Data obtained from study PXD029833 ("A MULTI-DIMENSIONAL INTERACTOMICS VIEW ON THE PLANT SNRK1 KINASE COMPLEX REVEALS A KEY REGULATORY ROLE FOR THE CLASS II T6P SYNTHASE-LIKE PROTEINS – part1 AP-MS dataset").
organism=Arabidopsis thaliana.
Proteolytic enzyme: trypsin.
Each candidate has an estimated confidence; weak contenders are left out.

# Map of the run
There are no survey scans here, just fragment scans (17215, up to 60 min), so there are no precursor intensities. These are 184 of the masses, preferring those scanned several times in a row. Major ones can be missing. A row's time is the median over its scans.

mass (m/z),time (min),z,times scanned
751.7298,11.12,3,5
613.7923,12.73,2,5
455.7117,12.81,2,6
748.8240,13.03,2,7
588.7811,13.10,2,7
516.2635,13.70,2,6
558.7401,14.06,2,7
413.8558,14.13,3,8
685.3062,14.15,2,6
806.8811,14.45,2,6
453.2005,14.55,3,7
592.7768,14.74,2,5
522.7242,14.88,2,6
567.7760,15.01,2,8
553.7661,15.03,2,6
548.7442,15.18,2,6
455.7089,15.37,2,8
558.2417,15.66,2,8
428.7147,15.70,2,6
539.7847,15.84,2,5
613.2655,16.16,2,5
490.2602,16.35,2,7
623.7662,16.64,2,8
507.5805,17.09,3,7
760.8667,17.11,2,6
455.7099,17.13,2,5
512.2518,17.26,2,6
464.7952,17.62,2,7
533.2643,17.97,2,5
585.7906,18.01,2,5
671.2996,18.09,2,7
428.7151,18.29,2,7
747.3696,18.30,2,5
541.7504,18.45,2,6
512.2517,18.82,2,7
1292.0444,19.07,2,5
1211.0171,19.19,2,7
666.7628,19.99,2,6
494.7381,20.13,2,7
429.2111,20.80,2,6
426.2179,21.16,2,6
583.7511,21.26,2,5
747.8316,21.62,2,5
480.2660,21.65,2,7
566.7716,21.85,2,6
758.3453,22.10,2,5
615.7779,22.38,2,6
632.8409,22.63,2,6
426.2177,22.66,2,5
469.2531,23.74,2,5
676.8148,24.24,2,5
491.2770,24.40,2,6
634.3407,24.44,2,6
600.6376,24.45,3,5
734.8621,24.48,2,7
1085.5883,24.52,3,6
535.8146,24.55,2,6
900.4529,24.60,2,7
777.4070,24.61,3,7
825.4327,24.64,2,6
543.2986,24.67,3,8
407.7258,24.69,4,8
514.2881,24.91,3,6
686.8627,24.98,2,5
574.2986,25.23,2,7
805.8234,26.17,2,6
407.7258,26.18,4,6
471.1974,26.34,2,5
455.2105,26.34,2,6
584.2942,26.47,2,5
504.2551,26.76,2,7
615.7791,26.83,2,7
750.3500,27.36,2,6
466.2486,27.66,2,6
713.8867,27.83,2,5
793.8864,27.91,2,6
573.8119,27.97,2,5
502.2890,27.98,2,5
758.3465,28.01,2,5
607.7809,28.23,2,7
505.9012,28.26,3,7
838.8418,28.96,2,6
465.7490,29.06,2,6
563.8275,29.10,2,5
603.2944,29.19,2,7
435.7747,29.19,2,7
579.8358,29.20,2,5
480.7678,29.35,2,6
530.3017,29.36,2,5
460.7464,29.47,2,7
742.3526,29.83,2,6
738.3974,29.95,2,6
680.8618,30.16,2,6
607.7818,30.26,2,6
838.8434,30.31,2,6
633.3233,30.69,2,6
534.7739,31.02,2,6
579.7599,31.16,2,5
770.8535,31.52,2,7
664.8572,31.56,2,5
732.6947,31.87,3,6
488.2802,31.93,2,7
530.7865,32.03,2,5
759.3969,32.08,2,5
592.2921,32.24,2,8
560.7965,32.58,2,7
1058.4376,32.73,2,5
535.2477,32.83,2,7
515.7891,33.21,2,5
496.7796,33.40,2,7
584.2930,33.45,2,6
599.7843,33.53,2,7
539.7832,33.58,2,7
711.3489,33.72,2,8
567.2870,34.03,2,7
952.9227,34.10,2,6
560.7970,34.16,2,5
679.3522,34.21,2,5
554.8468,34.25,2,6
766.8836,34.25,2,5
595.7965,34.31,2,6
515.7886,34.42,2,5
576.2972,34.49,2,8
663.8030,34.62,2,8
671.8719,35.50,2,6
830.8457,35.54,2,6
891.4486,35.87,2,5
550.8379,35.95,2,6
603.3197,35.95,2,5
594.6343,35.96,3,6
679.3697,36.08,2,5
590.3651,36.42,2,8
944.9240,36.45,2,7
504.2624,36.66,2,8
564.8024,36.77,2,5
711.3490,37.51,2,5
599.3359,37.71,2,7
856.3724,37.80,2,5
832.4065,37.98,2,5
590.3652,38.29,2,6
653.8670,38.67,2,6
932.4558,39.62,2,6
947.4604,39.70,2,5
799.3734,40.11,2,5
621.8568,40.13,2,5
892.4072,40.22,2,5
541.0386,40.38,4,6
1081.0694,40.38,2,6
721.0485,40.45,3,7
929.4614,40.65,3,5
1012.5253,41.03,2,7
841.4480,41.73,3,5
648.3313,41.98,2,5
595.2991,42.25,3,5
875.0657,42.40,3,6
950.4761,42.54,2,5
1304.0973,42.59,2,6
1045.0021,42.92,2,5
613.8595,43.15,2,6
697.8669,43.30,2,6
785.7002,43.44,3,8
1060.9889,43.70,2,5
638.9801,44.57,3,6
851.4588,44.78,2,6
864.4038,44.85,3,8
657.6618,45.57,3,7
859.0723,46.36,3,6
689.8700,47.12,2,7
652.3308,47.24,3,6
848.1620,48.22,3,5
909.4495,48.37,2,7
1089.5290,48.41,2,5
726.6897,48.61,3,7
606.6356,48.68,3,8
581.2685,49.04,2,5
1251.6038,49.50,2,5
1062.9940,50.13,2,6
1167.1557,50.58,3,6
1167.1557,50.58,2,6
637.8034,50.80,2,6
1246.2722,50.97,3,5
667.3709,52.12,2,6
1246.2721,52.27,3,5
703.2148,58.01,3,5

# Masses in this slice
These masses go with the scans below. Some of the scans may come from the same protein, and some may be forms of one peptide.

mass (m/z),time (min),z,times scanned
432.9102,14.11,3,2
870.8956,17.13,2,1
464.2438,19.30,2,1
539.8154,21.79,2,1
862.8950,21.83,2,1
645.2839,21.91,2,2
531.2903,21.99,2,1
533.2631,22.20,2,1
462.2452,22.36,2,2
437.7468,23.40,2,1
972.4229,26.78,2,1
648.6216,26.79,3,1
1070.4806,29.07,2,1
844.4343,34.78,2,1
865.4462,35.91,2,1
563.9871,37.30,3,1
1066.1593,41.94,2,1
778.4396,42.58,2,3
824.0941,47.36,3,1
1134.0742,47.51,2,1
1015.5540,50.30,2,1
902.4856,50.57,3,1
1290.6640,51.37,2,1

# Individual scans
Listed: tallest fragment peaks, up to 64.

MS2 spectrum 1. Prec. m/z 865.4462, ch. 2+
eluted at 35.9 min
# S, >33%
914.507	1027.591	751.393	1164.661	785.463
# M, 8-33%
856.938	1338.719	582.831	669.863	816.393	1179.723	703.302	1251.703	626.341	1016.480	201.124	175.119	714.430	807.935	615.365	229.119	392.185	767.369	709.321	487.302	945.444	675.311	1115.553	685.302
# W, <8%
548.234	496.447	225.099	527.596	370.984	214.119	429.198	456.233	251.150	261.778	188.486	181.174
Identified fragments: 175.12: y1, 201.12: a2, 214.12: int. NV, 225.10: int. SH, 229.12: b2, 251.15: int. HL, 392.19: b3, 487.30: y4, 548.23: b5-H2O, 582.83: y10++, 615.37: y5, 626.34: y11++, 669.86: y12++, 675.31: a6, 685.30: b6-H2O, 703.30: b6, 714.43: y6, 751.39: y13++, 785.46: y7, 807.94: y14++, 816.39: b7, 856.94: precursor-NH3++, 914.51: y8, 945.44: b8, 1016.48: b9, 1027.59: y9, 1115.55: b10, 1164.66: y10, 1251.70: y11, 1338.72: y12
Candidates, best first:
  DLYSSHLEAVQNVVR (99%)

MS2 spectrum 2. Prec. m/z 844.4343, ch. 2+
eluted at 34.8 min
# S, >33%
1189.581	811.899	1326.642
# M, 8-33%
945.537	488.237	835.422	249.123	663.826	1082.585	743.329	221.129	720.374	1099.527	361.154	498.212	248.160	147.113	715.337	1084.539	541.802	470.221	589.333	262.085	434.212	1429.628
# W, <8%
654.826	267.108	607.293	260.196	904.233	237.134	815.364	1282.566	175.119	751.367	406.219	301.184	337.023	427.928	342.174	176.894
Identified fragments: 147.11: y1, 221.13: a2, 237.13: int. HV, 248.16: y2, 249.12: b2, 267.11: int. EH, 342.17: int. NNL, 541.80: y10++, 589.33: y5, 607.29: b11++, 654.83: y12-H2O++, 663.83: y12++, 715.34: a6, 720.37: y13++, 743.33: b6, 835.42: precursor-H2O++, 945.54: y9, 1082.59: y10, 1099.53: b10, 1326.64: y12
Candidates, best first:
  TFLDEHVSAVNNLTK (99%)

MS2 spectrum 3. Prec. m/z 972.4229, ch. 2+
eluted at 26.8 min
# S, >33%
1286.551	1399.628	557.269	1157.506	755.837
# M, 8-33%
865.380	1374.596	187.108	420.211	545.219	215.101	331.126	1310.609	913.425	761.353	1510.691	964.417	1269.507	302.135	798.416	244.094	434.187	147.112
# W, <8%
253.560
Identified fragments: 147.11: y1, 187.11: a2, 215.10: b2, 244.09: int. DQ, 302.14: b3, 331.13: int. SDQ, 420.21: y4, 545.22: b5, 557.27: y5, 755.84: y13-NH3++, 798.42: y7, 865.38: y15++, 913.43: y8, 1157.51: y10, 1269.51: y11-NH3, 1286.55: y11, 1399.63: y12
Candidates, best first:
  DVSDQIEDEDQLHGTDK (99%)

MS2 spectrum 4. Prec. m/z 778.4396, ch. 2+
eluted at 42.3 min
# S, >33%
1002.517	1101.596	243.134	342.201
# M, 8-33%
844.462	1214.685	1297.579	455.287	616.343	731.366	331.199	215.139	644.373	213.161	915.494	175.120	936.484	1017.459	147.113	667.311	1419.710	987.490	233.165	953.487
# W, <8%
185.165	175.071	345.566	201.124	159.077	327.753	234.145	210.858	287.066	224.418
Identified fragments: 159.08: int. SA, 175.12: y1, 185.17: int. VL-CO, 213.16: int. VL, 215.14: a2, 243.13: b2, 342.20: b3, 455.29: b4, 616.34: y5, 731.37: y6, 844.46: y7, 915.49: y8, 1002.52: y9, 1101.60: y10, 1214.69: y11
Candidates, best first:
  IEVLVSALDAEQLR (99%)

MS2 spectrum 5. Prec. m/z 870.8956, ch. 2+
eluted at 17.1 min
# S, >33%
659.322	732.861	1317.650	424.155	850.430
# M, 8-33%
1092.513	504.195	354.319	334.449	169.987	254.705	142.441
Identified fragments: 424.16: b3, 659.32: y12++, 732.86: y13++, 850.43: y8, 1317.65: y12
Candidates, best first:
  M[+15.9949]EFPQNQSSTAQQTK (90%)

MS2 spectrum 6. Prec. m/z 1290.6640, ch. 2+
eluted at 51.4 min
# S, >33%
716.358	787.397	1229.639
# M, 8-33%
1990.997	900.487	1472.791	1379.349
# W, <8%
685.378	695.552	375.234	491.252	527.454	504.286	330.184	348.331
Identified fragments: 330.18: b3-H2O, 375.23: y3, 491.25: int. TFLE, 716.36: y6, 787.40: y7, 900.49: y8, 1229.64: y11, 1991.00: y17
Candidates, best first:
  VTFLELYNEEITDLLAPEDLSR (90%)

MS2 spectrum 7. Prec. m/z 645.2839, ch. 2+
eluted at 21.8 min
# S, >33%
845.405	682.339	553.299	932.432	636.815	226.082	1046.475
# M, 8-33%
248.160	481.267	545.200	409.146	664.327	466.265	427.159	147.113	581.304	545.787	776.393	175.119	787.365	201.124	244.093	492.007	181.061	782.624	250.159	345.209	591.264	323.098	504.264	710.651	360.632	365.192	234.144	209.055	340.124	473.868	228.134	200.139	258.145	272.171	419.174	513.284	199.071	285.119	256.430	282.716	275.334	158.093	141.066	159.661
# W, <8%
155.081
Identified fragments: 147.11: y1, 226.08: b2-H2O, 244.09: b2, 248.16: y2, 340.12: b3-H2O, 427.16: b4-H2O, 466.27: y4, 553.30: y5, 664.33: y6-H2O, 682.34: y6, 845.41: y7, 932.43: y8, 1046.48: y9
Candidates, best first:
  ENNSYESFATK (99%)

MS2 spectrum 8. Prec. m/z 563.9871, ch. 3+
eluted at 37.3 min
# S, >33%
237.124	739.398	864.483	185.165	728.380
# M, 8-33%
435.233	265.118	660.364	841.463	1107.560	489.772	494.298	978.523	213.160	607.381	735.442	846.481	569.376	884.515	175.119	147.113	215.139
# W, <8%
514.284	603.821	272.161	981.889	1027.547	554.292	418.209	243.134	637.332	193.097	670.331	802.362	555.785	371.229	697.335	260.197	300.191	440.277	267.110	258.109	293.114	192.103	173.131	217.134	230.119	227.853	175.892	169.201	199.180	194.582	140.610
Identified fragments: 175.12: y1, 185.17: a2, 213.16: b2, 267.11: int. EH, 272.16: int. ISA, 300.19: b3, 371.23: b4, 418.21: y3-NH3, 435.23: y3, 489.77: y8++, 554.29: y9++, 603.82: y10++, 660.36: y11++, 728.38: y6, 739.40: y13++, 841.46: y7, 978.52: y8, 1107.56: y9
Candidates, best first:
  VISALVEHLGHVPYR (99%)
Likely co-fragmented peptide: TYEQLSFLK, 2+, precursor 564.80. Ions: 147.11: y1, 260.20: y2, 265.12: b2, 494.30: y4, 607.38: y5, 735.44: y6, 864.48: y7, 1027.55: y8

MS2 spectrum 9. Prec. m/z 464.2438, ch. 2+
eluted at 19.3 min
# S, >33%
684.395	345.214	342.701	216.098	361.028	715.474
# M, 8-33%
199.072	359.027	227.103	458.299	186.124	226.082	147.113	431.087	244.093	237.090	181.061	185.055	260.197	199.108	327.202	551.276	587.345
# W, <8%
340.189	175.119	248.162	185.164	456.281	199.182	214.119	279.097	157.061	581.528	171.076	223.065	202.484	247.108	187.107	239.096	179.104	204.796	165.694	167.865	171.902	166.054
Identified fragments: 147.11: y1, 199.11: int. PT, 216.10: a2, 226.08: b2-H2O, 227.10: int. EP, 244.09: b2, 248.16: y2, 327.20: y3-H2O, 340.19: int. PEI, 342.70: y6++, 345.21: y3, 458.30: y4, 587.35: y5, 684.40: y6
Candidates, best first:
  NEPEIPTK (99%)

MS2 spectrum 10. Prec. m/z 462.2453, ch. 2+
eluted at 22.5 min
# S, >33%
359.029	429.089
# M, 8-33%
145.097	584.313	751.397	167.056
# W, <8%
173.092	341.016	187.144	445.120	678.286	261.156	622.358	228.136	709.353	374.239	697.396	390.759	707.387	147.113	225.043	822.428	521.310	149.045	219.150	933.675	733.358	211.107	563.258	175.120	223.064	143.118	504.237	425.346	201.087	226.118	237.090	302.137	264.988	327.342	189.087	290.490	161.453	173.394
Identified fragments: 145.10: a2, 147.11: y1, 173.09: b2, 261.16: y2, 302.14: b3, 374.24: y3, 521.31: y4, 622.36: y5, 751.40: y6, 822.43: y7
Candidates, best first:
  TAETFLNK (99%)

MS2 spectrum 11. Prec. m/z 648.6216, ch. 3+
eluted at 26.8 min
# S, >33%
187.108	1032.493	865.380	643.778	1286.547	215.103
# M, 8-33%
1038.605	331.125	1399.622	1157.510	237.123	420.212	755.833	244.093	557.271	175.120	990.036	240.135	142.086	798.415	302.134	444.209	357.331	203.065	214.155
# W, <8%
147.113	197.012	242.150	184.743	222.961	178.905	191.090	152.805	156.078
The same neutral mass as scan 3, at another charge and at about the same time. The peaks in common include scan 3's y1, y4, y5, y7, y10, y11, y12 and y15++.
Identified fragments: 147.11: y1, 187.11: a2, 203.07: int. SD, 214.16: int. QI-CO, 215.10: b2, 242.15: int. QI, 244.09: int. DQ, 302.13: b3, 331.13: int. SDQ, 420.21: y4, 444.21: int. SDQI, 557.27: y5, 643.78: y11++, 755.83: y13-NH3++, 798.42: y7, 865.38: y15++, 1157.51: y10, 1286.55: y11, 1399.62: y12
Candidates, best first:
  DVSDQIEDEDQLHGTDK (99%)

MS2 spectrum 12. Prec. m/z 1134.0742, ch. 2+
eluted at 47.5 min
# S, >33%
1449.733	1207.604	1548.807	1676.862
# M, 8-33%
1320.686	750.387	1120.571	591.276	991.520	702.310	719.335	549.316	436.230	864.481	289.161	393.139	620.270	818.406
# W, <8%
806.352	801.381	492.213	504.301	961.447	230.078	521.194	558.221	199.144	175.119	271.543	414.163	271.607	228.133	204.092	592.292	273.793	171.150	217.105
Identified fragments: 171.15: a2, 175.12: y1, 199.14: b2, 228.13: int. QV, 230.08: int. DN, 289.16: y2, 393.14: int. DNY, 436.23: y3, 549.32: y4, 591.28: b5, 702.31: b6-NH3, 719.34: b6, 750.39: y6, 801.38: b7-NH3, 818.41: b7, 991.52: y8, 1120.57: y9, 1207.60: y10, 1320.69: y11, 1449.73: y12, 1548.81: y13, 1676.86: y14
Candidates, best first:
  VVDNYQVELSEQISNLFNR (99%)

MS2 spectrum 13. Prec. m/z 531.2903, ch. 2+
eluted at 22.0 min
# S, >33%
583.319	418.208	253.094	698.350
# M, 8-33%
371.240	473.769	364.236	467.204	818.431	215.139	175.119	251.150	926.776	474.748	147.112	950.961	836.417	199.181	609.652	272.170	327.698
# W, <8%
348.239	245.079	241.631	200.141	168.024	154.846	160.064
Identified fragments: 175.12: y1, 199.18: a2, 251.15: int. LH, 253.09: int. HD, 272.17: y2, 364.24: b3, 371.24: y3, 418.21: y7++, 474.75: y8++, 583.32: y5, 698.35: y6
Candidates, best first:
  LLHDPDVPR (99%)

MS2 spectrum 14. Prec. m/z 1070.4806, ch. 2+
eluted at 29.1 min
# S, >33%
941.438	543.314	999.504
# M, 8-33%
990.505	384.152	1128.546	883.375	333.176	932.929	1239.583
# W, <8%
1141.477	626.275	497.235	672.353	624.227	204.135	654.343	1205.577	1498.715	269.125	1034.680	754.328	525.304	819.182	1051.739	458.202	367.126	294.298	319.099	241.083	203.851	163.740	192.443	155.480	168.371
Identified fragments: 204.14: y2, 241.08: b2-H2O, 269.13: int. PGN, 333.18: y3, 384.15: int. PGND, 497.24: int. PGNDL, 525.30: y5-H2O, 543.31: y5, 624.23: b6-H2O, 626.28: int. PGNDLE, 654.34: y6-H2O, 672.35: y6, 932.93: y17-NH3++, 941.44: y17++, 999.50: y9, 1128.55: y10, 1141.48: b10, 1239.58: y11-NH3, 1498.72: y13
Candidates, best first:
  EEPGNDLEQEPETEPIEGK (90%)

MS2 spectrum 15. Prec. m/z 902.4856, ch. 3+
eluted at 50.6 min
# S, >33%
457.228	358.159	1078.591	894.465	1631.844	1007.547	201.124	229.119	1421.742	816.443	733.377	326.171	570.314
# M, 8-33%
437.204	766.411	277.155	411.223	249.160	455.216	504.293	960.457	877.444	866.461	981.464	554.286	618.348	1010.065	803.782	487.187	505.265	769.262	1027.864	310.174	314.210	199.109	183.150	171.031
Identified fragments: 201.12: a2, 229.12: b2, 249.16: int. LY-CO, 277.16: int. LY, 310.17: y2, 326.17: int. VEP, 358.16: b3, 411.22: y3, 455.22: int. EPID, 457.23: b4, 505.27: int. EVLY, 570.31: b5, 733.38: b6, 766.41: y6, 816.44: y14++, 877.44: y7-NH3, 894.47: y7, 1007.55: y8, 1078.59: y9, 1421.74: y12, 1631.84: y14
Candidates, best first:
  DIEVLYLVEPIDEVAIQNLQTYK (99%)

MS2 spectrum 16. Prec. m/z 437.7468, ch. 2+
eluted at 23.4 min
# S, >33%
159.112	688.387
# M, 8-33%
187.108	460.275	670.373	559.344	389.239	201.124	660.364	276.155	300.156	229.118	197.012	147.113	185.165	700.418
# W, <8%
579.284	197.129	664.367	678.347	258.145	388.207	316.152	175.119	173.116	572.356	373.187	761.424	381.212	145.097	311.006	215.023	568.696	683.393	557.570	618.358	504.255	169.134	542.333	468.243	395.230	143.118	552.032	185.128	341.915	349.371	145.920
Identified fragments: 147.11: y1, 159.11: a2, 185.13: int. AL, 187.11: b2, 201.12: int. VE-CO, 229.12: int. VE, 258.15: y2-H2O, 276.16: y2, 300.16: int. EVA, 316.15: b3, 389.24: y3, 460.28: y4, 468.24: b5-H2O, 559.34: y5, 670.37: y6-H2O, 688.39: y6
Candidates, best first:
  SVEVALEK (99%)

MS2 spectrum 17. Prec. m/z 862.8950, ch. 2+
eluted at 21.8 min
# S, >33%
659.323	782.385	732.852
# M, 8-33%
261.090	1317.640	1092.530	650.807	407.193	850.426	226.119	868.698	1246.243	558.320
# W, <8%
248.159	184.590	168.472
Relative to scan 5, the neutral mass is about 16.00 Da lighter. The peaks in common include scan 5's y8, y12, y12++ and y13++.
Identified fragments: 226.12: int. PQ, 248.16: y2, 261.09: b2, 650.81: y12-NH3++, 659.32: y12++, 732.85: y13++, 850.43: y8, 1092.53: y10, 1317.64: y12
Candidates, best first:
  MEFPQNQSSTAQQTK (90%)

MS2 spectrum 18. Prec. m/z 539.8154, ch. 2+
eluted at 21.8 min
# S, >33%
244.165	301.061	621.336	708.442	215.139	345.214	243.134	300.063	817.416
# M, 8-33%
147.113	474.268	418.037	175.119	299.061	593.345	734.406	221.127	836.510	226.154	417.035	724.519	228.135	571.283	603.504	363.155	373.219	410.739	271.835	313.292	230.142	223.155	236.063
Identified fragments: 147.11: y1, 215.14: a2, 226.15: y2-H2O, 243.13: b2, 244.17: y2, 345.21: y3, 474.27: y8-H2O++, 593.35: a5, 621.34: b5, 708.44: y6
Candidates, best first:
  IEQHLITPK (99%)

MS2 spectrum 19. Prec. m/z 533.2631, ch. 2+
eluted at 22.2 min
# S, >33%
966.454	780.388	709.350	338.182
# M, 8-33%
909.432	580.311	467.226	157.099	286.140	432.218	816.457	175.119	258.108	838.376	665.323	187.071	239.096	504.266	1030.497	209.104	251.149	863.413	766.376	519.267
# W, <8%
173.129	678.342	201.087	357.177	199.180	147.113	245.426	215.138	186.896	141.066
Identified fragments: 157.10: b2, 175.12: y1, 187.07: int. GE, 201.09: int. EA, 258.11: int. GEA, 286.14: b3, 338.18: y2, 357.18: b4, 467.23: y3, 580.31: y4, 709.35: y5, 780.39: y6, 909.43: y7, 966.45: y8
Candidates, best first:
  VGEAEIEYR (99%)

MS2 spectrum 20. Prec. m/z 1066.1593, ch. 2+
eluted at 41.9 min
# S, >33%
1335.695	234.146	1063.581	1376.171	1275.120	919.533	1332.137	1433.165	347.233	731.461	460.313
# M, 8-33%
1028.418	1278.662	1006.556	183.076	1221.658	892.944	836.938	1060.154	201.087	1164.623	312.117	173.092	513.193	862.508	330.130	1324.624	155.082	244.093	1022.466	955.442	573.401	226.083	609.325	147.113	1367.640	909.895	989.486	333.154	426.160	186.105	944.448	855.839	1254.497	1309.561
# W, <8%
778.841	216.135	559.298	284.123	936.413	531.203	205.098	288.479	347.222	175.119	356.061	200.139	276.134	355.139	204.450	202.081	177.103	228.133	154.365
Identified fragments: none made
Candidates, best first: unknown

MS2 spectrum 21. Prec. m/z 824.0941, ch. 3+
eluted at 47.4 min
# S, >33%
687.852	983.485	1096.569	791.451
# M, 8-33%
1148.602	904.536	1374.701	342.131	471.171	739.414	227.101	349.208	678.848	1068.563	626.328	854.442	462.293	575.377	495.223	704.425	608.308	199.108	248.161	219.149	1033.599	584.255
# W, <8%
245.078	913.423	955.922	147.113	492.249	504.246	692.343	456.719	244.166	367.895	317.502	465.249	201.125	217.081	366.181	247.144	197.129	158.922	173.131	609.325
Identified fragments: 147.11: y1, 199.11: int. PE-CO, 201.13: int. LS, 217.08: int. SE, 219.15: a2, 227.10: int. PE, 245.08: int. DE, 247.14: b2, 248.16: y2, 342.13: int. PED, 349.21: y3, 462.29: y4, 465.25: int. IHVD, 471.17: int. PEDE, 492.25: b8++, 575.38: y5, 584.26: int. PEDEL, 678.85: y12-H2O++, 687.85: y12++, 704.43: y6, 739.41: b6, 791.45: y7, 854.44: b7, 904.54: y8, 983.49: b8, 1096.57: b9, 1148.60: y10, 1374.70: y12
Candidates, best first:
  FVE[+14.0157]IHVDEIPEDELSEILTTK (35%)
  FVEIHVD[+14.0157]EIPEDELSEILTTK (25%)
The site of the modification is ambiguous.

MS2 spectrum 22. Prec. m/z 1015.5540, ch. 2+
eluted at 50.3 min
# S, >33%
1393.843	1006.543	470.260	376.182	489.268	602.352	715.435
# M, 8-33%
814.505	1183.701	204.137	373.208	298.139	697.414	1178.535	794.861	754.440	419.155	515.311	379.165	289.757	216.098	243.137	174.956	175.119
Identified fragments: 204.14: y2, 216.10: b2, 376.18: y4, 379.17: b3, 419.16: b4-NH3, 489.27: y5, 602.35: y6, 715.44: y7, 754.44: y14++, 814.51: y8, 1006.54: precursor-H2O++, 1183.70: y11, 1393.84: y13
Candidates, best first:
  QSYGSNPLQQLVLIIGDGK (99%)

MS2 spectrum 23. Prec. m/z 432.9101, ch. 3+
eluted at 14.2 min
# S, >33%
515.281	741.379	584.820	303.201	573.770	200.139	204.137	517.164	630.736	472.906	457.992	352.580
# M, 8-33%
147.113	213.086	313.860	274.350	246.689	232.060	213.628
Identified fragments: 147.11: y1, 200.14: int. AK, 204.14: y2, 213.09: int. PD, 303.20: y3, 515.28: y5, 584.82: y11++, 741.38: y7
Candidates, best first:
  KEVAKPEPDVGK (95%)

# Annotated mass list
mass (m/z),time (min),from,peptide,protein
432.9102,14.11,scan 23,KEVAKPEPDVGK,Putative rRNA methyltransferase (A0A7G2F2G4)
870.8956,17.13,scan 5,M[+15.9949]EFPQNQSSTAQQTK,MDN1
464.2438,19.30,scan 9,NEPEIPTK,KIN5C
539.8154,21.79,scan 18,IEQHLITPK,ERG
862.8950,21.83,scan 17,MEFPQNQSSTAQQTK,MDN1
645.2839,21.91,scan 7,ENNSYESFATK,KIN5C
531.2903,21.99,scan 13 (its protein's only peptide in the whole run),LLHDPDVPR,CCR4-NOT transcription complex subunit 11 (A0A654G253) (rests on one peptide)
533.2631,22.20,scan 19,VGEAEIEYR,SNX1
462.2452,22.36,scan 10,TAETFLNK,KIN5C
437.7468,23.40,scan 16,SVEVALEK,MDN1
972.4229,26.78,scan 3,DVSDQIEDEDQLHGTDK,MDN1
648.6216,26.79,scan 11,DVSDQIEDEDQLHGTDK,MDN1
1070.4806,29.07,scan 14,EEPGNDLEQEPETEPIEGK,MDN1
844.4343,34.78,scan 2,TFLDEHVSAVNNLTK,KIN5C
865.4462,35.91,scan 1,DLYSSHLEAVQNVVR,KIN5C
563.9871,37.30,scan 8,VISALVEHLGHVPYR,KIN5C
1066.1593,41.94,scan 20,not assigned,-
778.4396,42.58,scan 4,IEVLVSALDAEQLR,MDN1
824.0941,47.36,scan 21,FVE[+14.0157]IHVDEIPEDELSEILTTK (only a guess),"MDN1, if the peptide is right"
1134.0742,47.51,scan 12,VVDNYQVELSEQISNLFNR,KIN5C
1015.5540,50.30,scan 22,QSYGSNPLQQLVLIIGDGK,MDN1
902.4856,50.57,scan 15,DIEVLYLVEPIDEVAIQNLQTYK,HSP90-5
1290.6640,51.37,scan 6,VTFLELYNEEITDLLAPEDLSR,KIN5C

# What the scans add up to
- Scans 1, 2, 6, 7, 8, 9, 10 and 12: 8 peptides of Kinesin-like protein KIN-5C (KIN5C, P82266). These scans cover residues 152-173, 223-230, 298-312, 537-555, 597-611, 771-785, 956-963 and 983-993 of its 1009 residues.
- Scans 3, 4, 5, 11, 14, 16, 17 and 22: 6 peptides of Midasin (MDN1, A0A1P8AUY4). These scans cover residues 1456-1463, 3984-3997, 4566-4582, 4808-4826, 4913-4927 and 5291-5309 of its 5400 residues. Scan 21 may belong here too.